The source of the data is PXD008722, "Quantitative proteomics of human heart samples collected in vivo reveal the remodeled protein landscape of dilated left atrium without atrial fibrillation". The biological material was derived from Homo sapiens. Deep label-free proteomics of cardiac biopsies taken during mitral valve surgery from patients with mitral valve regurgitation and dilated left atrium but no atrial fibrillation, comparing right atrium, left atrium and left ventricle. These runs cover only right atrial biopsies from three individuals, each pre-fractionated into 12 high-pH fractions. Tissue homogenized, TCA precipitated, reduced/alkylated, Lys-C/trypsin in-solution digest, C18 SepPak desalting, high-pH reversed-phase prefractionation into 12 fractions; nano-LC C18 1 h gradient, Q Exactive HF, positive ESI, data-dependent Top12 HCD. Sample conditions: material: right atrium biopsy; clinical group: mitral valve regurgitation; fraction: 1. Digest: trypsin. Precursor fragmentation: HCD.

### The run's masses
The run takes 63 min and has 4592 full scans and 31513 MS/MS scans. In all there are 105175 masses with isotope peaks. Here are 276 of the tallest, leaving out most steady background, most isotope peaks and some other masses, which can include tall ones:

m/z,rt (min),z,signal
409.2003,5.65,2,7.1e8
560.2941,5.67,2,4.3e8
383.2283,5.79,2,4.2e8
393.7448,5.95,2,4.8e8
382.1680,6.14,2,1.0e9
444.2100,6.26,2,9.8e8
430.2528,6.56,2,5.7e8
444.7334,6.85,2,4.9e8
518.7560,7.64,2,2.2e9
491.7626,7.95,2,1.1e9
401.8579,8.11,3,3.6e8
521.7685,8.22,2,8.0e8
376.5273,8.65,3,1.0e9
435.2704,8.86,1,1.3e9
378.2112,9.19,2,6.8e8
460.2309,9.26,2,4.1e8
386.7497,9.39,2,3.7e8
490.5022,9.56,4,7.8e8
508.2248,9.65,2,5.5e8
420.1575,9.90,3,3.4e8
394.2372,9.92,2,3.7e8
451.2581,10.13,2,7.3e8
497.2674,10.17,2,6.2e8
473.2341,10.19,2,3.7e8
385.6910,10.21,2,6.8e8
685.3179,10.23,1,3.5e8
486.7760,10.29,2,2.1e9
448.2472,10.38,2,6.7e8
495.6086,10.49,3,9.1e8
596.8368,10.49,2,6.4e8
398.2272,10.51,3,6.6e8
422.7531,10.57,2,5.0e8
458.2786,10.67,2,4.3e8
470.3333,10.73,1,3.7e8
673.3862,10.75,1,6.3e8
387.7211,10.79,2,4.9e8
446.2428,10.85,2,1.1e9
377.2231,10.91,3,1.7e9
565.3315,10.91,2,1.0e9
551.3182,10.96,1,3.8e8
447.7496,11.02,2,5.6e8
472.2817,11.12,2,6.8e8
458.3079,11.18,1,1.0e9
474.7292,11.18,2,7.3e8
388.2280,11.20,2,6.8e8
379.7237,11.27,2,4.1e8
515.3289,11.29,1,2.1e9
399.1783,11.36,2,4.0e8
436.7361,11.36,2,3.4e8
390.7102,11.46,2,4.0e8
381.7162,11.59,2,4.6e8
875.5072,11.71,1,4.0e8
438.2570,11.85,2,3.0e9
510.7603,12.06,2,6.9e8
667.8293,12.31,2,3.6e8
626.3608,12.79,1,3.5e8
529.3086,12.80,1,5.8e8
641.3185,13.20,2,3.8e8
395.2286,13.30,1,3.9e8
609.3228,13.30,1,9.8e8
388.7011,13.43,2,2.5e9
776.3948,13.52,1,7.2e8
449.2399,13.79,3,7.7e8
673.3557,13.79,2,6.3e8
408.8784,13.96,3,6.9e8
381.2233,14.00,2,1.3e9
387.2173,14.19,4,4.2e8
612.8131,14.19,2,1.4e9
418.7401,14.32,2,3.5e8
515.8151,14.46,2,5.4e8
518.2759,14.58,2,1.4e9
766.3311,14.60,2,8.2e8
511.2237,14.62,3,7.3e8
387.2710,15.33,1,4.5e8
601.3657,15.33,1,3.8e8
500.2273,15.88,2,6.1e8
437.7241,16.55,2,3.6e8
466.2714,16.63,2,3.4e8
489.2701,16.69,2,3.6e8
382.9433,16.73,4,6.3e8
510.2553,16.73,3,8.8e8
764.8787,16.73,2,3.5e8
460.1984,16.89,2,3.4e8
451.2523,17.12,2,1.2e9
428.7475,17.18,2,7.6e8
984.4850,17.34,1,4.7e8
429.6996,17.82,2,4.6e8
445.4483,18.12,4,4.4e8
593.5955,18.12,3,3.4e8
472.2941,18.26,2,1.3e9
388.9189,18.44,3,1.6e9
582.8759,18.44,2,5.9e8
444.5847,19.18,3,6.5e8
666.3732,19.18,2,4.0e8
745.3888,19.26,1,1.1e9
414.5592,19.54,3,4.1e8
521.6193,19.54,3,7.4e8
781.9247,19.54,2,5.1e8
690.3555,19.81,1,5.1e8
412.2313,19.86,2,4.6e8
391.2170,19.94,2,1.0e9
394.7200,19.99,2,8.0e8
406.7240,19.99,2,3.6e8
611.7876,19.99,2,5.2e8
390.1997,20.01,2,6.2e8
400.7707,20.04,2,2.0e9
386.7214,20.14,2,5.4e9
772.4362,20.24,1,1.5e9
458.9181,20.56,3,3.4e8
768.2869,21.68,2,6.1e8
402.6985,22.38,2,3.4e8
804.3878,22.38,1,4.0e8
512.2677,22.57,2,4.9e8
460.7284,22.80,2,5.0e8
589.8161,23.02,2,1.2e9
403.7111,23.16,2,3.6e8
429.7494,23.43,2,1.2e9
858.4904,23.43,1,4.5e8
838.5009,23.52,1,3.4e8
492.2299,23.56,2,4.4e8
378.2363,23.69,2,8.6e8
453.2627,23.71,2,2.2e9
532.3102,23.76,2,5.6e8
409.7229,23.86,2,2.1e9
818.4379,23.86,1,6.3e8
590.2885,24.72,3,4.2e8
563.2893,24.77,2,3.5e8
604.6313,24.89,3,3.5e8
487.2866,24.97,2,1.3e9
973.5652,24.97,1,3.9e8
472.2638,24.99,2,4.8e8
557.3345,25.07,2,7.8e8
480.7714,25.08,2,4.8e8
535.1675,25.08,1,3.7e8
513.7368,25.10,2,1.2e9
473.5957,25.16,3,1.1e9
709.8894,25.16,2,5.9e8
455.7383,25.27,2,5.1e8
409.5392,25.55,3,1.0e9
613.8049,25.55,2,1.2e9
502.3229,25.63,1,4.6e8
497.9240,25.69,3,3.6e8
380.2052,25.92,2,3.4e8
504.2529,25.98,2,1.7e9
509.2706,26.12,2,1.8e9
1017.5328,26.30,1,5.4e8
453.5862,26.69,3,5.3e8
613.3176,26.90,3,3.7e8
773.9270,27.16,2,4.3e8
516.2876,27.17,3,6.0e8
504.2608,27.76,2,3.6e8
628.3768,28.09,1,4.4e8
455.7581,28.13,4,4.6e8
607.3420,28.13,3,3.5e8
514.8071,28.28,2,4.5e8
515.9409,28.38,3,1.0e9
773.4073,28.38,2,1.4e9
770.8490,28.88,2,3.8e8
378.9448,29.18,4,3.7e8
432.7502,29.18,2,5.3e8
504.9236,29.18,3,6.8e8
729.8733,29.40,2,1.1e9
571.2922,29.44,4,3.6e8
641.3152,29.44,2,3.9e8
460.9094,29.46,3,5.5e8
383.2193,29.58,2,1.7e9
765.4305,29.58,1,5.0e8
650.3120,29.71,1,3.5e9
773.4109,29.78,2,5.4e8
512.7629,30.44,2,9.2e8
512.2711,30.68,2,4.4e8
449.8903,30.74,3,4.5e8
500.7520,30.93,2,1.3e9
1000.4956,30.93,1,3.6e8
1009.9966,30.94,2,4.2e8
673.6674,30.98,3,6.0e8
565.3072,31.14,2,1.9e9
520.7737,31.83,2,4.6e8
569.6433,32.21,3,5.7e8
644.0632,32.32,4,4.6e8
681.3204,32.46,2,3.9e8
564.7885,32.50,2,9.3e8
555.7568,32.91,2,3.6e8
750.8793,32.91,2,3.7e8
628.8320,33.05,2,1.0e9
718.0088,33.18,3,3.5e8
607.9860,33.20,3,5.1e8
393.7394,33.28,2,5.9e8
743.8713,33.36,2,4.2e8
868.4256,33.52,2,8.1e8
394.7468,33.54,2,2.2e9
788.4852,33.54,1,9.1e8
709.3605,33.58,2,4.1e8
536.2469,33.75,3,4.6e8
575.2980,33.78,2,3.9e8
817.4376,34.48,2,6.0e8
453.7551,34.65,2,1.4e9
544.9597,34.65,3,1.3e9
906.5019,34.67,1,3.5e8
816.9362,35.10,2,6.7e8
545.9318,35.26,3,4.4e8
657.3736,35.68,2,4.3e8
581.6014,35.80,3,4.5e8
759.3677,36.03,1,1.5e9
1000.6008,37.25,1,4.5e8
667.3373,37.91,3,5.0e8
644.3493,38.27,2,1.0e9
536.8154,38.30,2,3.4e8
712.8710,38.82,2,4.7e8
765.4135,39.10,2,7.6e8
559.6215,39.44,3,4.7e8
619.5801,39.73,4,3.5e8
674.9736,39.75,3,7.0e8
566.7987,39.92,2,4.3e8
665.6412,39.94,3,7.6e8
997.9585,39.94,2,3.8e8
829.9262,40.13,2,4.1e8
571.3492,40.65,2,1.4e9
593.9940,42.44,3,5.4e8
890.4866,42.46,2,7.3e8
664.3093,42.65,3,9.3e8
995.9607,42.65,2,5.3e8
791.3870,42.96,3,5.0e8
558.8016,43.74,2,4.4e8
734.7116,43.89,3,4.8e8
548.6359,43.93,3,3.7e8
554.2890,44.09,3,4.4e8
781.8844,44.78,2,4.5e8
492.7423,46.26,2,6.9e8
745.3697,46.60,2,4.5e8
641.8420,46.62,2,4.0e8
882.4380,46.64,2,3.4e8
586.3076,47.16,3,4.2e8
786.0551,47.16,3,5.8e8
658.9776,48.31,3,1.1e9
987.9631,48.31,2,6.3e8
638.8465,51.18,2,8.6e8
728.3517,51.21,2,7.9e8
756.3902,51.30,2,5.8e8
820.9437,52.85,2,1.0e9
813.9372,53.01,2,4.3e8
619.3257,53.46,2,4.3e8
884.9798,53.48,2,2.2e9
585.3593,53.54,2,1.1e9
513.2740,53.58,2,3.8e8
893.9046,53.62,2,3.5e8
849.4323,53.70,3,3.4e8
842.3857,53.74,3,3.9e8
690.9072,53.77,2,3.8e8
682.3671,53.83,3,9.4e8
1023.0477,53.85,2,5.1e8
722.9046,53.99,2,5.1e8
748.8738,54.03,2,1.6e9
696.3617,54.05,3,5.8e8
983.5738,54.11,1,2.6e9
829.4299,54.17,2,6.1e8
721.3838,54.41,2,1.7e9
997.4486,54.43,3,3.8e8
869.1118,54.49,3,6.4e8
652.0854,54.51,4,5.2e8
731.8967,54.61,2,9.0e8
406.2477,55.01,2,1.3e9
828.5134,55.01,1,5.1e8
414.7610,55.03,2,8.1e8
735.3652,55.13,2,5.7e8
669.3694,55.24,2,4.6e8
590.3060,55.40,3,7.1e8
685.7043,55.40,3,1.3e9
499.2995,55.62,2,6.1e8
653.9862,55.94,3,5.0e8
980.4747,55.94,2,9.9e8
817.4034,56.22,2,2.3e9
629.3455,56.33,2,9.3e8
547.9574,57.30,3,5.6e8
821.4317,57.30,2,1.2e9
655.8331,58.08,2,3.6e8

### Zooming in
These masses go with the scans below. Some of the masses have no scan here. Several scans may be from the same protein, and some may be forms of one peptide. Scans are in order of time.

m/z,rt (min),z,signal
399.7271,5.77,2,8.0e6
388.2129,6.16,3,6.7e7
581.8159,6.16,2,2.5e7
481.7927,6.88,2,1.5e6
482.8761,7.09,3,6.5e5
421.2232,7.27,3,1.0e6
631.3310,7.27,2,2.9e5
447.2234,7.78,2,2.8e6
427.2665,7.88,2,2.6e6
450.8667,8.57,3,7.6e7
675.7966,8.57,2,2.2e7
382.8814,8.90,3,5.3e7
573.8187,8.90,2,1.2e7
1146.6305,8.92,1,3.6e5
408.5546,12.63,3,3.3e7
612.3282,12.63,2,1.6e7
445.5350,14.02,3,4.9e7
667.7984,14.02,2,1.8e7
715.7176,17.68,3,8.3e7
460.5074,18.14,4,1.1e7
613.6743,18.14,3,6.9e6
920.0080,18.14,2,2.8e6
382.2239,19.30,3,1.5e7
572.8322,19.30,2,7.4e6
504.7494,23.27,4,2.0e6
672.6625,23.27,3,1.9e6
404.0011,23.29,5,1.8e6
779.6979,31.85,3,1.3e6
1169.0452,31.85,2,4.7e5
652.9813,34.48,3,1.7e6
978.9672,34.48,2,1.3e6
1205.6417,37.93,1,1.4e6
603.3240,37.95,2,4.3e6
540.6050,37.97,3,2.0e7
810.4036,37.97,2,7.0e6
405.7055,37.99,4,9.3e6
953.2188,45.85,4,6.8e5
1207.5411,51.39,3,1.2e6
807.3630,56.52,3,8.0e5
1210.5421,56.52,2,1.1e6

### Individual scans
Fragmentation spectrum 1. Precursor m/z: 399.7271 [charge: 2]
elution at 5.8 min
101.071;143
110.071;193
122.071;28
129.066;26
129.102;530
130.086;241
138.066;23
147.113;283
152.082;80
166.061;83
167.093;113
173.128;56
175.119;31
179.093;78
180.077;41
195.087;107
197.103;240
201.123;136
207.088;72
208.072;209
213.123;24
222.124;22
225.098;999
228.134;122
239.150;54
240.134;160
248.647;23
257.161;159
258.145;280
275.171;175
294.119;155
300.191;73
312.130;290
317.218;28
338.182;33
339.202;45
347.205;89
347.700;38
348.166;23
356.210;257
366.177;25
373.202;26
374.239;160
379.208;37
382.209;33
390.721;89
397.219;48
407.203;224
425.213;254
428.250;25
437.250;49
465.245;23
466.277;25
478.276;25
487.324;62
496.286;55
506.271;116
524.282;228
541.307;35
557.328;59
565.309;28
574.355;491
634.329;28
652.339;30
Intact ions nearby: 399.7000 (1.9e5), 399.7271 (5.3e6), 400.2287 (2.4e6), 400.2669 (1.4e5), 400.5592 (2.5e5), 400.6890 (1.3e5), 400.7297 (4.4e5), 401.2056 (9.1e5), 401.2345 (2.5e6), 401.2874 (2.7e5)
Ion assignments: 147.113 y1 +K | 275.171 y2 +Q | 374.239 y3 +V | 487.324 y4 +I | 574.355 y5 +S | 356.210 y6++ +H | 225.098 b2 +SH | 312.130 b3 +S | 425.213 b4 +I | 524.282 b5 +V | 652.339 b6 +Q | 129.102 y1-H2O | 130.086 y1-NH3 | 257.161 y2-H2O | 258.145 y2-NH3 | 557.328 y5-NH3 | 347.205 y6-H2O++ | 347.700 y6-NH3++ | 207.088 b2-H2O | 294.119 b3-H2O | 407.203 b4-H2O | 506.271 b5-H2O | 634.329 b6-H2O | 197.103 a2 | 397.219 a4 | 496.286 a5 | 390.721 p-H2O++ | 173.128 internal-SI-CO | 201.123 internal-SI | 228.134 internal-VQ | 300.191 internal-SIV | 338.182 internal-HSI | 428.250 internal-SIVQ | 437.250 internal-HSIV | 101.071 immonium Q | 110.071 immonium H
Peptide: SHSIVQK
Est. probability: 0.99

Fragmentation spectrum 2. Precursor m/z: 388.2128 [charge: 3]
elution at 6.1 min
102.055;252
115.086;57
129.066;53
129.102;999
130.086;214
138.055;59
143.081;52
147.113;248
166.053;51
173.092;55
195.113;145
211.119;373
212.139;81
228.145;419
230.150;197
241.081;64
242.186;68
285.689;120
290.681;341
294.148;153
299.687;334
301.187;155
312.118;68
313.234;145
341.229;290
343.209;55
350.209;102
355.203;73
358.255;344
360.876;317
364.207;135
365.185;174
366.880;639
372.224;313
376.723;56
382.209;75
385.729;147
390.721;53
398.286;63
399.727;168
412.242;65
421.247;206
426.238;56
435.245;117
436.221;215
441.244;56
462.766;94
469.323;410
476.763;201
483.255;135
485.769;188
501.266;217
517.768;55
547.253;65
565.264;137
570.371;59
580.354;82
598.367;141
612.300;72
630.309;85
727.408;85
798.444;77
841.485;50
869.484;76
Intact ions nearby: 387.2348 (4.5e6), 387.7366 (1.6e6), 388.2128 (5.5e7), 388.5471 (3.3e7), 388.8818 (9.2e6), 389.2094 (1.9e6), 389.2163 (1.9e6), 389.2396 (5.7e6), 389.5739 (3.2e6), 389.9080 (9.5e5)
Ion assignments: 147.113 y1 +K | 294.148 y2 +M[Oxidation] | 365.185 y3 +A | 436.221 y4 +A | 565.264 y5 +E | 228.145 b2 +AR | 341.229 b3 +L | 469.323 b4 +K | 598.367 b5 +E | 299.687 b5++ | 727.408 b6 +E | 364.207 b6++ | 798.444 b7 +A | 399.727 b7++ | 869.484 b8 +A | 435.245 b8++ | 129.102 y1-H2O | 130.086 y1-NH3 | 230.150 y2-CH4SO | 301.187 y3-CH4SO | 372.224 y4-CH4SO | 501.266 y5-CH4SO | 547.253 y5-H2O | 630.309 y6-CH4SO | 211.119 b2-NH3 | 580.354 b5-H2O | 290.681 b5-H2O++ | 355.203 b6-H2O++ | 390.721 b7-H2O++ | 426.238 b8-H2O++ | 313.234 a3 | 570.371 a5 | 841.485 a8 | 366.880 p-CH4SO+++ | 382.209 p-H2O+++ | 115.086 internal-AA-CO | 143.081 internal-AA | 242.186 internal-LK | 398.286 internal-RLK | 102.055 immonium E
Peptide: ARLKEEAAM[Oxidation]K
Est. probability: 0.99

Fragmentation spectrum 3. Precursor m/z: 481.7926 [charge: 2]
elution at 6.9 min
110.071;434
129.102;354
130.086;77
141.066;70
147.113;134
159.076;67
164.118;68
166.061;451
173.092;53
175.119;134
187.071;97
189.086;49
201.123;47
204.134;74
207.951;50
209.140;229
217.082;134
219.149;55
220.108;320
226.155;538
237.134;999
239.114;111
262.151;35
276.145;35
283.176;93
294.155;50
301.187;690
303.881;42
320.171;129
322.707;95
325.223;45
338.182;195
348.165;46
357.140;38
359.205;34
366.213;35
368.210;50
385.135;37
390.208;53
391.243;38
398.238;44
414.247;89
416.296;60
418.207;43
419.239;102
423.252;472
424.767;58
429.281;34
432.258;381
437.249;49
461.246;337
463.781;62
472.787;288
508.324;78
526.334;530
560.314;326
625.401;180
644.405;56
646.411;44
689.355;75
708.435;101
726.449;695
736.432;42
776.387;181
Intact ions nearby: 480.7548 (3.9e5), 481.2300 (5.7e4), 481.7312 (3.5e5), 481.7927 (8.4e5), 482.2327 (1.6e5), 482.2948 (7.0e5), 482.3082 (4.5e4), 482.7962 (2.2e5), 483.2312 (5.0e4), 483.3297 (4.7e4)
Ion assignments: 147.113 y1 +K | 204.134 y2 +G | 301.187 y3 +P | 429.281 y4 +K | 526.334 y5 +P | 625.401 y6 +V | 726.449 y7 +T | 432.258 y8++ +H | 237.134 b2 +VH | 338.182 b3 +T | 437.249 b4 +V | 129.102 y1-H2O | 130.086 y1-NH3 | 283.176 y3-H2O | 708.435 y7-H2O | 423.252 y8-H2O++ | 320.171 b3-H2O | 419.239 b4-H2O | 209.140 a2 | 472.787 p-H2O++ | 201.123 internal-TV | 226.155 internal-PK | 239.114 internal-HT | 325.223 internal-VPK | 110.071 immonium H
Peptide: VHTVPKPGK
Est. probability: 0.99

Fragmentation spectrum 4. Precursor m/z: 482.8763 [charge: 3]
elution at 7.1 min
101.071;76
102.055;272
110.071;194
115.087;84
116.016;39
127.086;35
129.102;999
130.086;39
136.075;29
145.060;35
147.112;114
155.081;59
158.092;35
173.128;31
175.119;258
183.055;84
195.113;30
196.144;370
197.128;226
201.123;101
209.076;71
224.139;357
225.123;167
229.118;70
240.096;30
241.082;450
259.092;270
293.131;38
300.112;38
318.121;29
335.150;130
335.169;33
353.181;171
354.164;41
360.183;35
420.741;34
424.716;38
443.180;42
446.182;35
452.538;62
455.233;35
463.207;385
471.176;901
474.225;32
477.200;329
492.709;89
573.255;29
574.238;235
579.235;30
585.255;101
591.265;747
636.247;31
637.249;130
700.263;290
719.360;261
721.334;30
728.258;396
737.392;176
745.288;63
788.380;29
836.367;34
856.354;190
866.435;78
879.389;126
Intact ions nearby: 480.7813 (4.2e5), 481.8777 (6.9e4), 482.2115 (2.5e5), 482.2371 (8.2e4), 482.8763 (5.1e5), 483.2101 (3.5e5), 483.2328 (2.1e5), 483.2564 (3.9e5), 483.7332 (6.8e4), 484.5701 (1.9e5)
Ion assignments: 175.119 y1 +R | 335.150 y2 +C[Carbamidomethyl] | 463.207 y3 +Q | 591.265 y4 +Q | 719.360 y5 +K | 360.183 y5++ | 879.389 y6 +C[Carbamidomethyl] | 300.112 b2 +C[Pyro-carbamidomethyl]R | 471.176 b5 +GGG | 728.258 b7 +PC[Carbamidomethyl] | 856.354 b8 +K | 492.709 b9++ +Q | 158.092 y1-NH3 | 318.121 y2-NH3 | 446.182 y3-NH3 | 573.255 y4-H2O | 574.238 y4-NH3 | 116.016 a1 | 443.180 a5 | 700.263 a7 | 477.200 p-NH3+++ | 127.086 internal-GP-CO | 155.081 internal-GP | 101.071 immonium Q
Peptide: C[Pyro-carbamidomethyl]RGGGPC[Carbamidomethyl]KQQC[Carbamidomethyl]R
Est. probability: 0.70

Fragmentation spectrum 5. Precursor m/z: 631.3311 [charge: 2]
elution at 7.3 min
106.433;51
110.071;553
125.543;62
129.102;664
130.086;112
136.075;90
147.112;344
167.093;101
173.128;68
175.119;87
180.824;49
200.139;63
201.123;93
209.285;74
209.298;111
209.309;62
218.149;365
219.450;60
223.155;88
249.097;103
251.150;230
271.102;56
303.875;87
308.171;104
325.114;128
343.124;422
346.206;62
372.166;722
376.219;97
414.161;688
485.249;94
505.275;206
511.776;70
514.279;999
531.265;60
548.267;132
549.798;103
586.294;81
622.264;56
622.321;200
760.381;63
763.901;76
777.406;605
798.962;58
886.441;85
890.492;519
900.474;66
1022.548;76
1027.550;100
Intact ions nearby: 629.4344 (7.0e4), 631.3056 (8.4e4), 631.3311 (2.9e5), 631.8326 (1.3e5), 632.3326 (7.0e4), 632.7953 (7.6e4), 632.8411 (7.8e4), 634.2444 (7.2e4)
Ion assignments: 147.112 y1 +K | 376.219 y3 +TQ | 548.267 y5 +GN[Deamidated] | 777.406 y7 +TK | 890.492 y8 +L | 1027.550 y9 +H | 514.279 y9++ | 549.798 y10++ +A | 372.166 b3 +YAH | 485.249 b4 +L | 586.294 b5 +T | 886.441 b8 +KGN[Deamidated] | 129.102 y1-H2O | 130.086 y1-NH3 | 760.381 y7-NH3 | 505.275 y9-H2O++ | 622.321 p-H2O++ | 223.155 internal-HL-CO | 251.150 internal-HL | 110.071 immonium H | 136.075 immonium Y
Peptide: YAHLTKGN[Deamidated]TQK
Est. probability: 0.95

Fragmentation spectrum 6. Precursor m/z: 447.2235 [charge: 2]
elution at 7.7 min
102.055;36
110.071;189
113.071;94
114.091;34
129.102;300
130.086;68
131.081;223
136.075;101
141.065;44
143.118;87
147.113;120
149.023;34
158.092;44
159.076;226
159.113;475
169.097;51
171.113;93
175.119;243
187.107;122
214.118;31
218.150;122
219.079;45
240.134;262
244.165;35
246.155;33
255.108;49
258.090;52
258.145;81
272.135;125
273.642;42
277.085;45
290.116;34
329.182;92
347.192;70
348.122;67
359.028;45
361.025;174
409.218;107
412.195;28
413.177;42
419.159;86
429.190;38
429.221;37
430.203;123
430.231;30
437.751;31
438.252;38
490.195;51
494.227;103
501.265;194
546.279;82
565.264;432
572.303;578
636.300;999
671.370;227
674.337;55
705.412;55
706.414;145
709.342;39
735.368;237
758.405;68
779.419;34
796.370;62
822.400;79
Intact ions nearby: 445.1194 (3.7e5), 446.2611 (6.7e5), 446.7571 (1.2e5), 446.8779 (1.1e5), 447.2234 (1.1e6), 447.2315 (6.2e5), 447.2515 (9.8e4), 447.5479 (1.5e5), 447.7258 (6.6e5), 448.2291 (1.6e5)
Ion assignments: 147.113 y1 +K | 218.150 y2 +A | 347.192 y3 +E | 494.227 y4 +M[Oxidation] | 565.264 y5 +A | 636.300 y6 +A | 735.368 y7 +V | 822.400 y8 +S | 159.076 b2 +AS | 258.145 b3 +V | 329.182 b4 +A | 129.102 y1-H2O | 130.086 y1-NH3 | 430.231 y4-CH4SO | 501.265 y5-CH4SO | 572.303 y6-CH4SO | 671.370 y7-CH4SO | 758.405 y8-CH4SO | 141.065 b2-H2O | 240.134 b3-H2O | 131.081 a2 | 290.116 internal-AAM[Oxidation] | 348.122 internal-AM[Oxidation]E | 419.159 internal-AAM[Oxidation]E | 102.055 immonium E
Peptide: ASVAAM[Oxidation]EAK
Est. probability: 0.99
Another precursor seems to contribute: KGNNESYHYAR (3+), giving 175.119 y1 | 246.155 y2 | 409.218 y3 | 546.279 y4 | 709.342 y5 | 796.370 y6

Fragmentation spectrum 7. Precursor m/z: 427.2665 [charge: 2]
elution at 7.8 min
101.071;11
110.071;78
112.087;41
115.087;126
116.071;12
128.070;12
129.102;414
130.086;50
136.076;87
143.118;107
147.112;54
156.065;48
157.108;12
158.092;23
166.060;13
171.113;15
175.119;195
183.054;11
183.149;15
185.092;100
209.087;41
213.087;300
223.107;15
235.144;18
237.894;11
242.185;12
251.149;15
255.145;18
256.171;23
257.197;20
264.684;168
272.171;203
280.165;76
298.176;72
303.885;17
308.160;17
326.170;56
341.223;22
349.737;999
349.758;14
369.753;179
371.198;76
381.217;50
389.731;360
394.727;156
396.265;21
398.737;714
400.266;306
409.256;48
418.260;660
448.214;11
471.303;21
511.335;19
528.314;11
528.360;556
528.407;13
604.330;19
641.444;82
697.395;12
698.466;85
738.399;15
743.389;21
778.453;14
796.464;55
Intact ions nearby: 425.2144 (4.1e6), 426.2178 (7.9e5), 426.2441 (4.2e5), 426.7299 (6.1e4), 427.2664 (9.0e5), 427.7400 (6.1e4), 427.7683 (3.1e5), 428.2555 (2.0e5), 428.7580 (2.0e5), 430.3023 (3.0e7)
Ion assignments: no assignments
Peptide: unidentified

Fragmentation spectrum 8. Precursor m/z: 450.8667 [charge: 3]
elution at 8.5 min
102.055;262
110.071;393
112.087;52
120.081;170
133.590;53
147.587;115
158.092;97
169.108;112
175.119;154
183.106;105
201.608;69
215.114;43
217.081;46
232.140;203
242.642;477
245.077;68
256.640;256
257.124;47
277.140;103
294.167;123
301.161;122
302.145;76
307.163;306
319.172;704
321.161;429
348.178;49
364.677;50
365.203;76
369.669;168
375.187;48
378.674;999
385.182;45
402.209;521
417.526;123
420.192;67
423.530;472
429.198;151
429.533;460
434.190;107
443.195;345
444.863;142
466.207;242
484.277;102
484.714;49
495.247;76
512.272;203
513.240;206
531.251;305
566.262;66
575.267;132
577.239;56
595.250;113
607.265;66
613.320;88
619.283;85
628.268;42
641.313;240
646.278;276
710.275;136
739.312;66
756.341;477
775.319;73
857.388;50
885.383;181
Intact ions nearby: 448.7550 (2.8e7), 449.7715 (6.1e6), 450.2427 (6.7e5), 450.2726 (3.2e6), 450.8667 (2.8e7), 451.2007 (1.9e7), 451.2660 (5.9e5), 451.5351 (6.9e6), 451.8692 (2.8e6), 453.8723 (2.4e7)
Ion assignments: 175.119 y1 +R | 232.140 y2 +G | 319.172 y3 +S | 466.207 y4 +M[Oxidation] | 595.250 y5 +E | 710.275 y6 +D | 607.265 y10++ | 294.167 b2 +HR | 147.587 b2++ | 365.203 b3 +A | 183.106 b3++ | 512.272 b4 +F | 256.640 b4++ | 641.313 b5 +E | 321.161 b5++ | 756.341 b6 +D | 378.674 b6++ | 885.383 b7 +E | 443.195 b7++ | 158.092 y1-NH3 | 215.114 y2-NH3 | 301.161 y3-H2O | 302.145 y3-NH3 | 402.209 y4-CH4SO | 531.251 y5-CH4SO | 577.239 y5-H2O | 646.278 y6-CH4SO | 775.319 y7-CH4SO | 575.267 y10-CH4SO++ | 277.140 b2-NH3 | 348.178 b3-NH3 | 495.247 b4-NH3 | 739.312 b6-NH3 | 369.669 b6-H2O++ | 434.190 b7-H2O++ | 484.277 a4 | 613.320 a5 | 857.388 a7 | 429.533 p-CH4SO+++ | 444.863 p-H2O+++ | 217.081 internal-ED-CO | 245.077 internal-ED | 102.055 immonium E | 110.071 immonium H | 112.087 immonium R-NH3 | 120.081 immonium F
Peptide: HRAFEDEM[Oxidation]SGR
Est. probability: 0.99

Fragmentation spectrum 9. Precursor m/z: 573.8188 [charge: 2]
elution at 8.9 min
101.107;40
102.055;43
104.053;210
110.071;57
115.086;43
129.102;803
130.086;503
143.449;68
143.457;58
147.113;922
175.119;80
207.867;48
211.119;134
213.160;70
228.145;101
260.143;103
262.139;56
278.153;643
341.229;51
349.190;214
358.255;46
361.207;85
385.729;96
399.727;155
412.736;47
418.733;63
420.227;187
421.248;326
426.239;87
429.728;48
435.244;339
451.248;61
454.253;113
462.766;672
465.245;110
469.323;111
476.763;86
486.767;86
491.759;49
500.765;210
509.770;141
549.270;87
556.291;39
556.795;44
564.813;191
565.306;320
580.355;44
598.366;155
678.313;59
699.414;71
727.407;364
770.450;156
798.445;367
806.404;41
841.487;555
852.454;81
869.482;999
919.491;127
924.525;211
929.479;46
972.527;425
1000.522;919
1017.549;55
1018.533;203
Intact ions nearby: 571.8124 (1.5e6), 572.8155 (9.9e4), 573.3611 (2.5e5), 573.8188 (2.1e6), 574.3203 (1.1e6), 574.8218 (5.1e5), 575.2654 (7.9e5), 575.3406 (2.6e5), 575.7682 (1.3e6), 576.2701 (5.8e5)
Relative to scan 2, this peptide measures about 15.99 Da lighter. The peaks in common include scan 2's b4, b5, b6, b7, b7++, b8, b8++ and y1. Shifted by that mass: that scan's y2 to 278.153, y3 to 349.190, y4 to 420.227, y5 to 549.270.
Ion assignments: 147.113 y1 +K | 278.153 y2 +M | 349.190 y3 +A | 420.227 y4 +A | 549.270 y5 +E | 678.313 y6 +E | 806.404 y7 +K | 919.491 y8 +L | 228.145 b2 +AR | 341.229 b3 +L | 469.323 b4 +K | 598.366 b5 +E | 727.407 b6 +E | 798.445 b7 +A | 399.727 b7++ | 869.482 b8 +A | 435.244 b8++ | 1000.522 b9 +M | 500.765 b9++ | 129.102 y1-H2O | 130.086 y1-NH3 | 260.143 y2-H2O | 451.248 y8-H2O++ | 211.119 b2-NH3 | 580.355 b5-H2O | 852.454 b8-NH3 | 426.239 b8-H2O++ | 491.759 b9-H2O++ | 699.414 a6 | 770.450 a7 | 841.487 a8 | 972.527 a9 | 564.813 p-H2O++ | 565.306 p-NH3++ | 101.107 immonium K | 102.055 immonium E | 104.053 immonium M
Peptide: ARLKEEAAMK
Est. probability: 0.99

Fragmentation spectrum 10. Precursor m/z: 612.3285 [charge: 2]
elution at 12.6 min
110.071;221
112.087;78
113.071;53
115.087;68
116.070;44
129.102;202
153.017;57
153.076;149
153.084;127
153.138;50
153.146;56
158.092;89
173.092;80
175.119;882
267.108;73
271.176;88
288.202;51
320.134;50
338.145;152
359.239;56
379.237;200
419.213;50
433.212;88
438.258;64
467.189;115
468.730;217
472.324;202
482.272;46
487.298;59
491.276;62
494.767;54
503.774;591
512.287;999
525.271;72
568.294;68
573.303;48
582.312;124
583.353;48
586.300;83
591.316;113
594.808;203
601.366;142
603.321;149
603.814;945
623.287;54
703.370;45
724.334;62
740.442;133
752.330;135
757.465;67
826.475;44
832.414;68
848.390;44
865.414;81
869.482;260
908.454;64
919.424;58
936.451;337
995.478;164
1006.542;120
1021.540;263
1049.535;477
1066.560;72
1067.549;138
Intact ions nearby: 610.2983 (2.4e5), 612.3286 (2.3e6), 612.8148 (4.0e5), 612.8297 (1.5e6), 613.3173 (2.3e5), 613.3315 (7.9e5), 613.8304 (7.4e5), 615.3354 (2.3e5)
Ion assignments: 175.119 y1 +R | 288.202 y2 +L | 359.239 y3 +A | 472.324 y4 +L | 601.366 y5 +E | 757.465 y6 +R | 379.237 y6++ | 512.287 y8++ +HE | 338.145 b3 +AEH | 467.189 b4 +E | 623.287 b5 +R | 752.330 b6 +E | 865.414 b7 +L | 433.212 b7++ | 936.451 b8 +A | 468.730 b8++ | 1049.535 b9 +L | 525.271 b9++ | 158.092 y1-NH3 | 271.176 y2-NH3 | 583.353 y5-H2O | 740.442 y6-NH3 | 869.482 y7-NH3 | 1006.542 y8-NH3 | 503.774 y8-NH3++ | 568.294 y9-NH3++ | 320.134 b3-H2O | 848.390 b7-NH3 | 919.424 b8-NH3 | 173.092 a2 | 724.334 a6 | 908.454 a8 | 1021.540 a9 | 603.321 p-H2O++ | 603.814 p-NH3++ | 267.108 internal-EH | 110.071 immonium H | 112.087 immonium R-NH3
Peptide: AEHERELALR
Est. probability: 0.99
Another precursor seems to contribute: TKYETDAIQR (2+), giving 487.298 y4 | 703.370 y6 | 832.414 y7 | 995.478 y8

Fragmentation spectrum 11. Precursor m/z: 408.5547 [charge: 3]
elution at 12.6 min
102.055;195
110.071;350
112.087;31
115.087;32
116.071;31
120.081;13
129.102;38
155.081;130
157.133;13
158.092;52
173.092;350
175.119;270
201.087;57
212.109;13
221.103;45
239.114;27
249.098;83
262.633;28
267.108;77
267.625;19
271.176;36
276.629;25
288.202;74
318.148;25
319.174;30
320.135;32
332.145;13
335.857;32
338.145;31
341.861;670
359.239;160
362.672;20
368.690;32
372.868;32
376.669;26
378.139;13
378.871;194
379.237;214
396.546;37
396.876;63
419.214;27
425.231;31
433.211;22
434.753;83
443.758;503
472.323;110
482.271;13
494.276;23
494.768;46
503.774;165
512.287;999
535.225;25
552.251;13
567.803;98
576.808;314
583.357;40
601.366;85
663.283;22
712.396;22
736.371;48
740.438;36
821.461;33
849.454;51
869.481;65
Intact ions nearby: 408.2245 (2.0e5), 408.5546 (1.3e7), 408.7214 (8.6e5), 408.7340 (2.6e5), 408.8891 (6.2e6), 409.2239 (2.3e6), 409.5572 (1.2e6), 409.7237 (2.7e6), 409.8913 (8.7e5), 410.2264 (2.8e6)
Same neutral mass as scan 10, in a different charge state and at about the same time. Shared peaks include that scan's b7++, y1, y2, y3, y4, y5, y6++ and y8++.
Ion assignments: 175.119 y1 +R | 288.202 y2 +L | 359.239 y3 +A | 472.323 y4 +L | 601.366 y5 +E | 379.237 y6++ +R | 443.758 y7++ +E | 512.287 y8++ +H | 341.861 y8+++ | 576.808 y9++ +E | 201.087 b2 +AE | 338.145 b3 +H | 376.669 b6++ +ERE | 433.211 b7++ +L | 158.092 y1-NH3 | 271.176 y2-NH3 | 583.357 y5-H2O | 740.438 y6-NH3 | 869.481 y7-NH3 | 434.753 y7-H2O++ | 503.774 y8-NH3++ | 567.803 y9-H2O++ | 320.135 b3-H2O | 173.092 a2 | 239.114 internal-EH-CO | 249.098 internal-EH-H2O | 267.108 internal-EH | 552.251 internal-EHER | 102.055 immonium E | 110.071 immonium H | 112.087 immonium R-NH3
Peptide: AEHERELALR
Est. probability: 0.99

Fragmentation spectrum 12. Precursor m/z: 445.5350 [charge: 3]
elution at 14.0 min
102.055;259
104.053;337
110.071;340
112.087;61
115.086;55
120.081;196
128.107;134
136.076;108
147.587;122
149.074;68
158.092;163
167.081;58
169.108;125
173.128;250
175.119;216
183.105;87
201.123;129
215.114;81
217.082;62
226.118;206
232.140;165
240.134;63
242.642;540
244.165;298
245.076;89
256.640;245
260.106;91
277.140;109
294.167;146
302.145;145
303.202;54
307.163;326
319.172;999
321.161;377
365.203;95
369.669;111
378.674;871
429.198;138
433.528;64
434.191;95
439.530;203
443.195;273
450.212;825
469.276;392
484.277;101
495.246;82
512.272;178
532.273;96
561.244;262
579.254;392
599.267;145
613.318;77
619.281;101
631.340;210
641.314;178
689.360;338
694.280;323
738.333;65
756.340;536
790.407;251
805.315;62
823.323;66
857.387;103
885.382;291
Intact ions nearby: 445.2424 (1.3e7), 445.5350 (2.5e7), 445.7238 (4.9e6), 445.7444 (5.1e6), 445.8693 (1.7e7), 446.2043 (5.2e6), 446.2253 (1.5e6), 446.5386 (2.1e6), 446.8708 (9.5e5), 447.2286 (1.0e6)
Relative to scan 8, this peptide measures about 16.00 Da lighter. Shared peaks include scan 8's b5++, b6, b6++, b7, b7++, y1, y2 and y3. Shifted by that mass, divided by the ion's charge: scan 8's y4 to 450.212, y5 to 579.254, y6 to 694.280, y10++ to 599.267.
Ion assignments: 175.119 y1 +R | 232.140 y2 +G | 319.172 y3 +S | 450.212 y4 +M | 579.254 y5 +E | 694.280 y6 +D | 823.323 y7 +E | 599.267 y10++ +RAF | 294.167 b2 +HR | 147.587 b2++ | 365.203 b3 +A | 183.105 b3++ | 512.272 b4 +F | 256.640 b4++ | 641.314 b5 +E | 321.161 b5++ | 756.340 b6 +D | 378.674 b6++ | 885.382 b7 +E | 443.195 b7++ | 158.092 y1-NH3 | 215.114 y2-NH3 | 302.145 y3-NH3 | 561.244 y5-H2O | 805.315 y7-H2O | 277.140 b2-NH3 | 495.246 b4-NH3 | 738.333 b6-H2O | 369.669 b6-H2O++ | 434.191 b7-H2O++ | 484.277 a4 | 613.318 a5 | 857.387 a7 | 439.530 p-H2O+++ | 217.082 internal-ED-CO | 245.076 internal-ED | 102.055 immonium E | 104.053 immonium M | 110.071 immonium H | 112.087 immonium R-NH3 | 120.081 immonium F
Peptide: HRAFEDEMSGR
Est. probability: 0.99

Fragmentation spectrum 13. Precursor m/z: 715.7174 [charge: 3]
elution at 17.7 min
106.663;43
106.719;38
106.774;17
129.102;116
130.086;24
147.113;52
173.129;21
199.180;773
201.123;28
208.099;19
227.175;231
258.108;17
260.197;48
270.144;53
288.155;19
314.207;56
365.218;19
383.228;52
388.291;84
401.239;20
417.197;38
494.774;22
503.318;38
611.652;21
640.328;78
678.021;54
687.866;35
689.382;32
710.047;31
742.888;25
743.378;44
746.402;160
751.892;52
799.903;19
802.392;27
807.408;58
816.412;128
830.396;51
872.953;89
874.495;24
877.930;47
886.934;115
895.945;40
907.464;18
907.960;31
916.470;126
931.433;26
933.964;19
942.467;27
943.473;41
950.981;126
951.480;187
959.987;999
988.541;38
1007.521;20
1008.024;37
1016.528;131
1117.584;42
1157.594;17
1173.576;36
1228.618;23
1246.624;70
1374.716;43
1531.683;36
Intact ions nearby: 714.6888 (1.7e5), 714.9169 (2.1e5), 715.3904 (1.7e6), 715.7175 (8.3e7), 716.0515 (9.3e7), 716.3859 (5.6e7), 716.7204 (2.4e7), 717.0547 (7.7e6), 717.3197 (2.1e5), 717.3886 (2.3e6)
Ion assignments: no assignments
Peptide: unidentified

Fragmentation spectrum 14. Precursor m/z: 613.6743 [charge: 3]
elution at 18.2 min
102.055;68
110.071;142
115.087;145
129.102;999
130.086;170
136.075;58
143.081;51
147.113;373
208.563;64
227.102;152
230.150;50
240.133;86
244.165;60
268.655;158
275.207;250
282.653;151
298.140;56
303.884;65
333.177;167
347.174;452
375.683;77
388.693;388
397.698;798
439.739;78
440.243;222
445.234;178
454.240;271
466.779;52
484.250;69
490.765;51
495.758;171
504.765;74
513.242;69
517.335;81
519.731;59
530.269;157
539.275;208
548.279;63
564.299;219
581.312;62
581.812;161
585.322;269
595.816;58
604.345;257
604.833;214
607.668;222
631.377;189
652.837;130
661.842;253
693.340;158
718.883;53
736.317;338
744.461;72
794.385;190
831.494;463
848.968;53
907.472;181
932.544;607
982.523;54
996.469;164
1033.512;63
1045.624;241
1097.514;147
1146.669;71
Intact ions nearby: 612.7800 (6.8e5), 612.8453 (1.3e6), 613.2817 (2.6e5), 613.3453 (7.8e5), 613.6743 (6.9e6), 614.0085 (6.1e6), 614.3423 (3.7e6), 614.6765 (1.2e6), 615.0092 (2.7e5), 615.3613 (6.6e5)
Ion assignments: 147.113 y1 +K | 275.207 y2 +K | 517.335 y4 +LE | 631.377 y5 +N | 744.461 y6 +L | 831.494 y7 +S | 932.544 y8 +T | 466.779 y8++ | 1045.624 y9 +L | 1146.669 y10 +T | 848.968 y14++ | 143.081 b2 +AA | 564.299 b5 +QRH | 282.653 b5++ | 693.340 b6 +E | 347.174 b6++ | 794.385 b7 +T | 397.698 b7++ | 907.472 b8 +L | 454.240 b8++ | 504.765 b9++ +T | 548.279 b10++ +S | 661.842 b12++ +LN | 129.102 y1-H2O | 130.086 y1-NH3 | 388.693 b7-H2O++ | 445.234 b8-H2O++ | 495.758 b9-H2O++ | 539.275 b10-H2O++ | 595.816 b11-H2O++ | 652.837 b12-H2O++ | 115.087 a2 | 607.668 p-H2O+++ | 102.055 immonium E | 110.071 immonium H
Peptide: AAQRHETLTSLNLEKK
Est. probability: 0.99

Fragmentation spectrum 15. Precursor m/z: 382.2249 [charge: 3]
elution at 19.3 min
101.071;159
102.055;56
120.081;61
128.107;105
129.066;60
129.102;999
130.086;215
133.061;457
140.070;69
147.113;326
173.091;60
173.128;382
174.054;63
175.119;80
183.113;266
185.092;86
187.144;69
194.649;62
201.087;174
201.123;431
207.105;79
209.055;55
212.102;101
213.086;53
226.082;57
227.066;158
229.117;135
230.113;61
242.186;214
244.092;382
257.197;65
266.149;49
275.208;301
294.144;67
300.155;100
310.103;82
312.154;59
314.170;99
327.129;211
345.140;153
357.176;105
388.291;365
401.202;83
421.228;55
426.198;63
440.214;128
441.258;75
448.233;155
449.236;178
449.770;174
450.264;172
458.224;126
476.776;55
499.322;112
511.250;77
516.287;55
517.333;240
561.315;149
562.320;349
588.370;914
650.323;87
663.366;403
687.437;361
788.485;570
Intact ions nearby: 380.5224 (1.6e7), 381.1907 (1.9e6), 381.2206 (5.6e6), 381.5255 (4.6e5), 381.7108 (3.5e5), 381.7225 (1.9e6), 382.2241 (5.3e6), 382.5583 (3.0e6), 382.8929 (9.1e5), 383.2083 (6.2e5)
Ion assignments: 147.113 y1 +K | 275.208 y2 +K | 388.291 y3 +L | 194.649 y3++ | 517.333 y4 +E | 588.370 y5 +A | 687.437 y6 +V | 788.485 y7 +T | 516.287 y9++ +DQ | 229.117 b2 +LD | 357.176 b3 +Q | 458.224 b4 +T | 129.102 y1-H2O | 130.086 y1-NH3 | 257.197 y2-H2O | 499.322 y4-H2O | 449.770 y8-H2O++ | 450.264 y8-NH3++ | 440.214 b4-H2O | 201.123 a2 | 173.091 internal-AE-CO | 201.087 internal-AE | 212.102 internal-QT-H2O | 230.113 internal-QT | 242.186 internal-LK | 244.092 internal-DQ | 300.155 internal-VAE | 314.170 internal-AEL | 327.129 internal-DQT-H2O | 345.140 internal-DQT | 401.202 internal-TVAE | 101.071 immonium Q | 102.055 immonium E
Peptide: LDQTVAELKK
Est. probability: 0.99

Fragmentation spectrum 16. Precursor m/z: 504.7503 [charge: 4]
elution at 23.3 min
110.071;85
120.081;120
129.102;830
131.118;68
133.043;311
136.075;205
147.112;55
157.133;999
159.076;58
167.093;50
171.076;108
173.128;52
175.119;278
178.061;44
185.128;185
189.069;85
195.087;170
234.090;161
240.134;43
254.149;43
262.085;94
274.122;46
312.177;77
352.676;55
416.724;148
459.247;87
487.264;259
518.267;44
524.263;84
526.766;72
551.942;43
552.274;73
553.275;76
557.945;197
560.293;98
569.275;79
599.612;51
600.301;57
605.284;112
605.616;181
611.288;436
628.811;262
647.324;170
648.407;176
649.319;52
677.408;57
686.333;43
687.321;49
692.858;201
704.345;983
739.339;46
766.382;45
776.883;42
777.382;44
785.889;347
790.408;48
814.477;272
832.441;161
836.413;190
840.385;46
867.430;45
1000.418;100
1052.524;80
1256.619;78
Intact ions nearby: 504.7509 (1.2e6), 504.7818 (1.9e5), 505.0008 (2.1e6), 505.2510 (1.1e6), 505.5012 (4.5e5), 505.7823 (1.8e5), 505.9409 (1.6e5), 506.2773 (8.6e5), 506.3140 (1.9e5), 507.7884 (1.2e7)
Ion assignments: 175.119 y1 +R | 312.177 y2 +H | 459.247 y3 +F | 560.293 y4 +T | 647.324 y5 +S | 704.345 y6 +G | 352.676 y6++ | 832.441 y7 +K | 416.724 y7++ | 1052.524 y9 +GY | 526.766 y9++ | 600.301 y10++ +F | 1256.619 y11 +G | 628.811 y11++ | 692.858 y12++ +K | 785.889 y14++ +GE | 524.263 y14+++ | 836.413 y15++ +T | 557.945 y15+++ | 611.288 y16+++ +C[Carbamidomethyl] | 185.128 b2 +AL | 686.333 y6-H2O | 687.321 y6-NH3 | 776.883 y14-H2O++ | 777.382 y14-NH3++ | 157.133 a2 | 159.076 internal-TG | 234.090 internal-C[Carbamidomethyl]T-CO | 262.085 internal-C[Carbamidomethyl]T | 274.122 internal-LC[Carbamidomethyl] | 110.071 immonium H | 120.081 immonium F | 133.043 immonium C(cam) | 136.075 immonium Y
Peptide: ALC[Carbamidomethyl]TGEKGFGYKGSTFHR
Est. probability: 0.99

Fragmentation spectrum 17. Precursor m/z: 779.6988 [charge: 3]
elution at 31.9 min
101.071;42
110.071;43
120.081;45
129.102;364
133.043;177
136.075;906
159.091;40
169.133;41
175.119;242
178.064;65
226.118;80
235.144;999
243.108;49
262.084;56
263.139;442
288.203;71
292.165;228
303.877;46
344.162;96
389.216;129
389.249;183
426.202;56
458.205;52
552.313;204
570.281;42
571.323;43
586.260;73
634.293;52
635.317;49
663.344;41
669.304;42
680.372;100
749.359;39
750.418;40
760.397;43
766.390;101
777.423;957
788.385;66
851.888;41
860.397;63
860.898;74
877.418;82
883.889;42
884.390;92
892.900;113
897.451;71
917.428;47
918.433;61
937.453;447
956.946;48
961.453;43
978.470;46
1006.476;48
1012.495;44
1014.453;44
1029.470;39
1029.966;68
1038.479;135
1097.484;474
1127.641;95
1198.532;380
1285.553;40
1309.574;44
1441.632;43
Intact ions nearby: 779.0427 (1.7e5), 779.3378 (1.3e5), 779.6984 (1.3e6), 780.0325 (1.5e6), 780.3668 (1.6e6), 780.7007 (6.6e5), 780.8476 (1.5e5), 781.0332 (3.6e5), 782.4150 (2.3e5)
Ion assignments: 175.119 y1 +R | 288.203 y2 +I | 389.249 y3 +T | 552.313 y4 +Y | 680.372 y5 +Q | 777.423 y6 +P | 389.216 y6++ | 937.453 y7 +C[Carbamidomethyl] | 1097.484 y8 +C[Carbamidomethyl] | 1198.532 y9 +T | 263.139 b2 +YV | 426.202 b3 +Y | 750.418 b6 +KPV | 897.451 b7 +M[Oxidation] | 570.281 b9++ +NQ | 663.344 y5-NH3 | 760.397 y6-NH3 | 1309.574 y10-NH3 | 883.889 y14-NH3++ | 1029.470 y16-NH3++ | 884.390 b14-H2O++ | 235.144 a2 | 226.118 internal-PQ | 243.108 internal-NQ | 262.084 internal-M[Oxidation]N | 292.165 internal-YK | 344.162 internal-PVM[Oxidation] | 458.205 internal-PVM[Oxidation]N | 101.071 immonium Q | 133.043 immonium C(cam) | 136.075 immonium Y | 1029.966 y16-NH3++ 13C
Peptide: YVYKPVM[Oxidation]NQTC[Carbamidomethyl]C[Carbamidomethyl]PQYTIR
Est. probability: 0.99

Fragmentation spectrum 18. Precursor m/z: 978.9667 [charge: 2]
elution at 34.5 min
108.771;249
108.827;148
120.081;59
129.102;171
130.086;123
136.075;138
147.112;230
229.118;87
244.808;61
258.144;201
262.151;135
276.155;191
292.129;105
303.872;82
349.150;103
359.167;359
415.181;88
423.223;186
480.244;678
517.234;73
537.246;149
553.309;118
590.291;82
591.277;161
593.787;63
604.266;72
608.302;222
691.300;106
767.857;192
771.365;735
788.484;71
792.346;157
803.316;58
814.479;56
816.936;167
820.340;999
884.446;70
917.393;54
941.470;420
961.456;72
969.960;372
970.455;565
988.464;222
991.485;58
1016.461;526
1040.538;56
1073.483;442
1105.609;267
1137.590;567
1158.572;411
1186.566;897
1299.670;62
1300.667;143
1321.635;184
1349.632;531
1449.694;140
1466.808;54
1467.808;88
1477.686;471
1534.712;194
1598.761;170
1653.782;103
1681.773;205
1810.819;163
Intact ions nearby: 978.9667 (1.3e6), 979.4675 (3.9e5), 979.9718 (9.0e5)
Ion assignments: 147.112 y1 +K | 276.155 y2 +E | 423.223 y3 +F | 480.244 y4 +G | 608.302 y5 +Q | 771.365 y6 +Y | 884.446 y7 +I | 941.470 y8 +G | 1040.538 y9 +V | 1137.590 y10 +P | 1598.761 y15 | 359.167 b3 +RSD | 517.234 b5 +SA | 604.266 b6 +S | 691.300 b7 +S | 820.340 b8 +E | 917.393 b9 +P | 1016.461 b10 +V | 1073.483 b11 +G | 537.246 b11++ | 1186.566 b12 +I | 593.787 b12++ | 1349.632 b13 +Y | 1477.686 b14 +Q | 1534.712 b15 +G | 767.857 b15++ | 1681.773 b16 +F | 1810.819 b17 +E | 129.102 y1-H2O | 130.086 y1-NH3 | 258.144 y2-H2O | 590.291 y5-H2O | 591.277 y5-NH3 | 803.316 b8-NH3 | 792.346 a8 | 988.464 a10 | 1158.572 a12 | 1321.635 a13 | 1449.694 a14 | 1653.782 a16 | 969.960 p-H2O++ | 970.455 p-NH3++ | 292.129 internal-YQ | 349.150 internal-YQG | 120.081 immonium F | 136.075 immonium Y
Peptide: RSDSASSEPVGIYQGFEK
Est. probability: 0.99

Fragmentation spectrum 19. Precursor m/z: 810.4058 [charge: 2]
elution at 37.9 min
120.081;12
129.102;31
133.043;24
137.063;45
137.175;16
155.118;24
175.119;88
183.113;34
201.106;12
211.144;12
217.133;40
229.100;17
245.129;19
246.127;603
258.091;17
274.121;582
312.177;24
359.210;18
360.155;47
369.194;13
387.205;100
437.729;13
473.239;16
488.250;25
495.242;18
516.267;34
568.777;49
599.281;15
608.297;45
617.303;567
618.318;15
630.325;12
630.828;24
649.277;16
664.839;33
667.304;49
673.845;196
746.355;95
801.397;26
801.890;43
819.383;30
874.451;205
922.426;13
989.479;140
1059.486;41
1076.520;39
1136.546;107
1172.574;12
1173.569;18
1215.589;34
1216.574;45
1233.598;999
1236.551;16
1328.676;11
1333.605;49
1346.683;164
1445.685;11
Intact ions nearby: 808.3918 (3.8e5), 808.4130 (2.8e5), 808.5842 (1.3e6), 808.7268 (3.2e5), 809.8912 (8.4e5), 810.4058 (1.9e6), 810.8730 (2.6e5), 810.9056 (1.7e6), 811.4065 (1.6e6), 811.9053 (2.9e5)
Ion assignments: 175.119 y1 +R | 312.177 y2 +H | 516.267 y4 +GF | 989.479 y8 | 495.242 y8++ | 1136.546 y9 +F | 568.777 y9++ | 1233.598 y10 +P | 1346.683 y11 +L | 673.845 y11++ | 274.121 b2 +C[Carbamidomethyl]I | 387.205 b3 +L | 746.355 b6 +PFD | 874.451 b7 +K | 437.729 b7++ | 1445.685 b12 | 1215.589 y10-H2O | 1216.574 y10-NH3 | 608.297 y10-H2O++ | 1328.676 y11-H2O | 664.839 y11-H2O++ | 369.194 b3-H2O | 133.043 a1 | 246.127 a2 | 359.210 a3 | 801.397 p-H2O++ | 801.890 p-NH3++ | 211.144 internal-LP | 217.133 internal-PF-CO | 245.129 internal-PF | 360.155 internal-PFD | 473.239 internal-LPFD | 488.250 internal-PFDK | 120.081 immonium F
Peptide: C[Carbamidomethyl]ILPFDKETGFHR
Est. probability: 0.95

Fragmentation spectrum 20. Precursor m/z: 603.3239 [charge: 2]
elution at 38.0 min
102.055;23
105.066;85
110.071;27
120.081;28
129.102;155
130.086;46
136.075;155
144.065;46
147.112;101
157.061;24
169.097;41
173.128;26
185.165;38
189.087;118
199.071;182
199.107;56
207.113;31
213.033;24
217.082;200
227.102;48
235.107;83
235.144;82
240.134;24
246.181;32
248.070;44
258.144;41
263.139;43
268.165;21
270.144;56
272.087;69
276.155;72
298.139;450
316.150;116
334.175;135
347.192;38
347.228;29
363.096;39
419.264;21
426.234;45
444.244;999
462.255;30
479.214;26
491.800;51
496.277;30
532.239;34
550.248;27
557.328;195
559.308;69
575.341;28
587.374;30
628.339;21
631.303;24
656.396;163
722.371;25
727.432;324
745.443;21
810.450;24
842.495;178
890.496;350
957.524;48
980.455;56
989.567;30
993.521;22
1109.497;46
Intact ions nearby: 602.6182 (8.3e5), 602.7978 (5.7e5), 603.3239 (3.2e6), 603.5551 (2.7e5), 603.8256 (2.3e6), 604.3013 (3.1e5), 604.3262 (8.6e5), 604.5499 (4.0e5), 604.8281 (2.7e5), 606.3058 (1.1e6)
Ion assignments: 147.112 y1 +K | 276.155 y2 +E | 347.192 y3 +A | 444.244 y4 +P | 557.328 y5 +I | 656.396 y6 +V | 727.432 y7 +A | 890.496 y8 +Y | 989.567 y9 +V | 217.082 b2 +DT | 316.150 b3 +V | 479.214 b4 +Y | 550.248 b5 +A | 129.102 y1-H2O | 130.086 y1-NH3 | 258.144 y2-H2O | 426.234 y4-H2O | 199.071 b2-H2O | 298.139 b3-H2O | 532.239 b5-H2O | 631.303 b6-H2O | 189.087 a2 | 169.097 internal-PA | 207.113 internal-YA-CO | 235.107 internal-YA | 235.144 internal-VY-CO | 263.139 internal-VY | 334.175 internal-VYA | 102.055 immonium E | 136.075 immonium Y
Peptide: DTVYAVIPAEK
Est. probability: 0.99

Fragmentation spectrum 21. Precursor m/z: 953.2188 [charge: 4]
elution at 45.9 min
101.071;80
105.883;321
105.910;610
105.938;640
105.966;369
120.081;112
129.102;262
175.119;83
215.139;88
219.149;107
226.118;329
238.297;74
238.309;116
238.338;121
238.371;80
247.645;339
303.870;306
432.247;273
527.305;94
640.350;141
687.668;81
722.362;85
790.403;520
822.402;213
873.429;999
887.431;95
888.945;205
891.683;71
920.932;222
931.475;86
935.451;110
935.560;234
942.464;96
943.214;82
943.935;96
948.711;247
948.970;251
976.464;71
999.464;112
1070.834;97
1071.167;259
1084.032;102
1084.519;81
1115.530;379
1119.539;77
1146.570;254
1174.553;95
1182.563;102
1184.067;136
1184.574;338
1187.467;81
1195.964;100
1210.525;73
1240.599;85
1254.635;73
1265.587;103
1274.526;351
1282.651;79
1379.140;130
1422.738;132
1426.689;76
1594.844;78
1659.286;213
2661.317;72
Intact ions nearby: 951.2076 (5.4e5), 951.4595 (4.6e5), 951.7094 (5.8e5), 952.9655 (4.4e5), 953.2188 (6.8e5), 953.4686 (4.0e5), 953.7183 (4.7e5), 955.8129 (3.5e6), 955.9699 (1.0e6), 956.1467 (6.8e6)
Ion assignments: 175.119 y1 +R | 247.645 y3++ +RY | 1115.530 y20++ | 1265.587 y24++ | 1070.834 y31+++ | 527.305 b10++ | 640.350 b12++ +PE | 790.403 b16++ | 1084.032 b23++ | 1119.539 b24++ +A | 1184.067 b25++ +E | 999.464 y7-NH3 | 2661.317 b28-H2O | 219.149 a2 | 948.711 p-NH3++++ | 101.071 immonium Q | 120.081 immonium F | 948.970 p-NH3++++ 13C | 1071.167 y31+++ 13C | 1184.574 b25++ 13C
Peptide: VFPVRPGSGRPEGGADSSGVGAEAELQANPFYDRYR as its M+1 isotope
Est. probability: 0.90

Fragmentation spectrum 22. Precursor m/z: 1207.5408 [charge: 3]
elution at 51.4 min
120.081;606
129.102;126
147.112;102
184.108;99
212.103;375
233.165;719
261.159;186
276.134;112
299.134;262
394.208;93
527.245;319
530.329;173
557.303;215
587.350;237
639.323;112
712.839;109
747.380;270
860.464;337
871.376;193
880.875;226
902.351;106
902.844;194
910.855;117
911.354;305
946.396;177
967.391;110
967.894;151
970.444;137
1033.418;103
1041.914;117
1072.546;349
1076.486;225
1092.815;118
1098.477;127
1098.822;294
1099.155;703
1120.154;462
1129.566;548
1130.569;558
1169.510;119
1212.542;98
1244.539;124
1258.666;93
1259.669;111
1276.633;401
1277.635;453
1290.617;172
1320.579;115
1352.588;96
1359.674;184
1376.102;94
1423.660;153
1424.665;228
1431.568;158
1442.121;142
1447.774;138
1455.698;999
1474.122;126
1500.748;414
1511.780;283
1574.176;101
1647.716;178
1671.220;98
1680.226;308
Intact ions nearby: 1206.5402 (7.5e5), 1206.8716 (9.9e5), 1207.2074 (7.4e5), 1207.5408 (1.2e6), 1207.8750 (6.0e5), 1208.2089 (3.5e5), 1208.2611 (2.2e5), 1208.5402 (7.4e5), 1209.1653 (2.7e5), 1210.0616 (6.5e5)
Ion assignments: no assignments
Peptide: unassigned

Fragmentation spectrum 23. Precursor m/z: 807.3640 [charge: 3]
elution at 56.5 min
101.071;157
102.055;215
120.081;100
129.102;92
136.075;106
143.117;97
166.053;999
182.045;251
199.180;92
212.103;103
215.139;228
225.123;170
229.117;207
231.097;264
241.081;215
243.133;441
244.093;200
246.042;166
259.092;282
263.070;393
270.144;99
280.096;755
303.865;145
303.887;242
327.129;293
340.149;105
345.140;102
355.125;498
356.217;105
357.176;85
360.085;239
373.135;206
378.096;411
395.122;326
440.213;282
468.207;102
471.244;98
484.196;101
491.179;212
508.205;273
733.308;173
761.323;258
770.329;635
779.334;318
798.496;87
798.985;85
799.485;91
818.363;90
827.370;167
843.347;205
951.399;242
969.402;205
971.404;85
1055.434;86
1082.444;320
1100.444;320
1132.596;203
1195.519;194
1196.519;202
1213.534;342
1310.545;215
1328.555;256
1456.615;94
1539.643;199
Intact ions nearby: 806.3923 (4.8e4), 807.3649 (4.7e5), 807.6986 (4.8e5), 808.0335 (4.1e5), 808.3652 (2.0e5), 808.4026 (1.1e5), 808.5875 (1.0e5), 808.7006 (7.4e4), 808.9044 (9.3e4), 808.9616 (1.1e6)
Ion assignments: 166.053 y1 +M[Oxidation] | 280.096 y2 +N | 395.122 y3 +N[Deamidated] | 508.205 y4 +L | 259.092 b2 +EE | 373.135 b3 +N | 969.402 b8 | 1100.444 b9 +M | 1213.534 b10 +L | 1328.555 b11 +D | 1456.615 b12 +Q | 779.334 b13++ +T | 263.070 y2-NH3 | 378.096 y3-NH3 | 491.179 y4-NH3 | 733.308 y6-NH3 | 241.081 b2-H2O | 355.125 b3-H2O | 468.207 b4-H2O | 951.399 b8-H2O | 1082.444 b9-H2O | 1195.519 b10-H2O | 1310.545 b11-H2O | 1539.643 b13-H2O | 770.329 b13-H2O++ | 827.370 b14-NH3++ | 102.055 a1 | 231.097 a2 | 345.140 a3 | 215.139 internal-TL | 225.123 internal-LE-H2O | 229.117 internal-LD | 243.133 internal-LE | 244.093 internal-EN | 356.217 internal-LLE | 357.176 internal-ENL | 471.244 internal-LELN[Deamidated] | 484.196 internal-SMHQ | 101.071 immonium Q | 1196.519 b10-H2O 13C
Peptide: EENLSMHQMLDQTLLELN[Deamidated]NM[Oxidation]
Est. probability: 0.95

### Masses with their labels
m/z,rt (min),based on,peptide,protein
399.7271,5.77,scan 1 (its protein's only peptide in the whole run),SHSIVQK,ITPR1 (rests on one peptide)
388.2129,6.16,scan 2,ARLKEEAAM[Oxidation]K,FAM162A
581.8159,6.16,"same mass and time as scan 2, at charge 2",ARLKEEAAM[Oxidation]K,FAM162A
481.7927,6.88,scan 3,VHTVPKPGK,ATE1
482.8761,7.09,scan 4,C[Pyro-carbamidomethyl]RGGGPC[Carbamidomethyl]KQQC[Carbamidomethyl]R (uncertain),"FBLN1 (or a close relative), if the peptide is right"
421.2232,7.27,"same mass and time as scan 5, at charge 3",YAHLTKGN[Deamidated]TQK,ASPH
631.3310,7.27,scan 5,YAHLTKGN[Deamidated]TQK,ASPH
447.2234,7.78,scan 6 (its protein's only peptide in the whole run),ASVAAM[Oxidation]EAK,TP53BP1 (rests on one peptide)
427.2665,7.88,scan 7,no label,-
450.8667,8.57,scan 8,HRAFEDEM[Oxidation]SGR,SPTBN1
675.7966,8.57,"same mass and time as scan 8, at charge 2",HRAFEDEM[Oxidation]SGR,SPTBN1
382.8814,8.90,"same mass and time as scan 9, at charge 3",ARLKEEAAMK,FAM162A
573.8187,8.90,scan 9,ARLKEEAAMK,FAM162A
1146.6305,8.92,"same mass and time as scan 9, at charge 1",ARLKEEAAMK,FAM162A
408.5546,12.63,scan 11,AEHERELALR,SPTBN1 (or a close relative)
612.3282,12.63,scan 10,AEHERELALR,SPTBN1 (or a close relative)
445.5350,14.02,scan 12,HRAFEDEMSGR,SPTBN1
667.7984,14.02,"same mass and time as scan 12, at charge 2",HRAFEDEMSGR,SPTBN1
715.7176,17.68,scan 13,no label,-
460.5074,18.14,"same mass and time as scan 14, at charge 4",AAQRHETLTSLNLEKK,FAM162A
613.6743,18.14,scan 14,AAQRHETLTSLNLEKK,FAM162A
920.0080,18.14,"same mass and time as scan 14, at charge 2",AAQRHETLTSLNLEKK,FAM162A
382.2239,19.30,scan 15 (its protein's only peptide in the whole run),LDQTVAELKK,TBCEL (rests on one peptide)
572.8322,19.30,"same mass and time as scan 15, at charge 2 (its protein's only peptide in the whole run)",LDQTVAELKK,TBCEL (rests on one peptide)
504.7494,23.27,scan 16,ALC[Carbamidomethyl]TGEKGFGYKGSTFHR,PPIF
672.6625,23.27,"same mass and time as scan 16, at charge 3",ALC[Carbamidomethyl]TGEKGFGYKGSTFHR,PPIF
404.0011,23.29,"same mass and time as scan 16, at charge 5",ALC[Carbamidomethyl]TGEKGFGYKGSTFHR,PPIF
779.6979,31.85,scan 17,YVYKPVM[Oxidation]NQTC[Carbamidomethyl]C[Carbamidomethyl]PQYTIR,ATE1
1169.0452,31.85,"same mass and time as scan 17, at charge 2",YVYKPVM[Oxidation]NQTC[Carbamidomethyl]C[Carbamidomethyl]PQYTIR,ATE1
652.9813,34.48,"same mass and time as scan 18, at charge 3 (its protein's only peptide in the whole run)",RSDSASSEPVGIYQGFEK,PRKCD (rests on one peptide)
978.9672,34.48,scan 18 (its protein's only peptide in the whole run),RSDSASSEPVGIYQGFEK,PRKCD (rests on one peptide)
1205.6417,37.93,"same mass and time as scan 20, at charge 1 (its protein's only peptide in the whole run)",DTVYAVIPAEK,ATPAF1 (rests on one peptide)
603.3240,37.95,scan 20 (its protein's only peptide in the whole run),DTVYAVIPAEK,ATPAF1 (rests on one peptide)
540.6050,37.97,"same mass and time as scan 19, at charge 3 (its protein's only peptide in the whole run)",C[Carbamidomethyl]ILPFDKETGFHR,SLIRP (rests on one peptide)
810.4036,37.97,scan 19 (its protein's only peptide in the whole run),C[Carbamidomethyl]ILPFDKETGFHR,SLIRP (rests on one peptide)
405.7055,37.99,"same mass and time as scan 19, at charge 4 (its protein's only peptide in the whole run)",C[Carbamidomethyl]ILPFDKETGFHR,SLIRP (rests on one peptide)
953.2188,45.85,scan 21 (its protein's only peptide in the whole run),VFPVRPGSGRPEGGADSSGVGAEAELQANPFYDRYR as its M+1 isotope,ATPAF1 (rests on one peptide)
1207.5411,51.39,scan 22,no label,-
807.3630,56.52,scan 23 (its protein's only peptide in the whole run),EENLSMHQMLDQTLLELN[Deamidated]NM[Oxidation],TPM1 (or a close relative) (rests on one peptide)
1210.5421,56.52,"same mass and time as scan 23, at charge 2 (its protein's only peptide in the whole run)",EENLSMHQMLDQTLLELN[Deamidated]NM[Oxidation],TPM1 (or a close relative) (rests on one peptide)

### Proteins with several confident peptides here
- Scans 2, 9 and 14: 2 peptides of Protein FAM162A (FAM162A, Q96A26). These scans cover residues 125-150 of its 154 residues.
- Scans 3 and 17: 2 peptides of Arginyl-tRNA--protein transferase 1 (ATE1, O95260). These scans cover residues 61-78 and 188-196 of its 518 residues.
- Scans 8, 10, 11 and 12: 2 peptides of Spectrin beta chain, non-erythrocytic 1 (SPTBN1, Q01082). These scans cover residues 402-411 and 680-690 of its 2364 residues. 1 of the peptides could also come from a close relative.
- Scans 20 and 21: 2 peptides of ATP synthase mitochondrial F1 complex assembly factor 1 (ATPAF1, Q5TC12). These scans cover residues 46-81 and 173-183 of its 328 residues.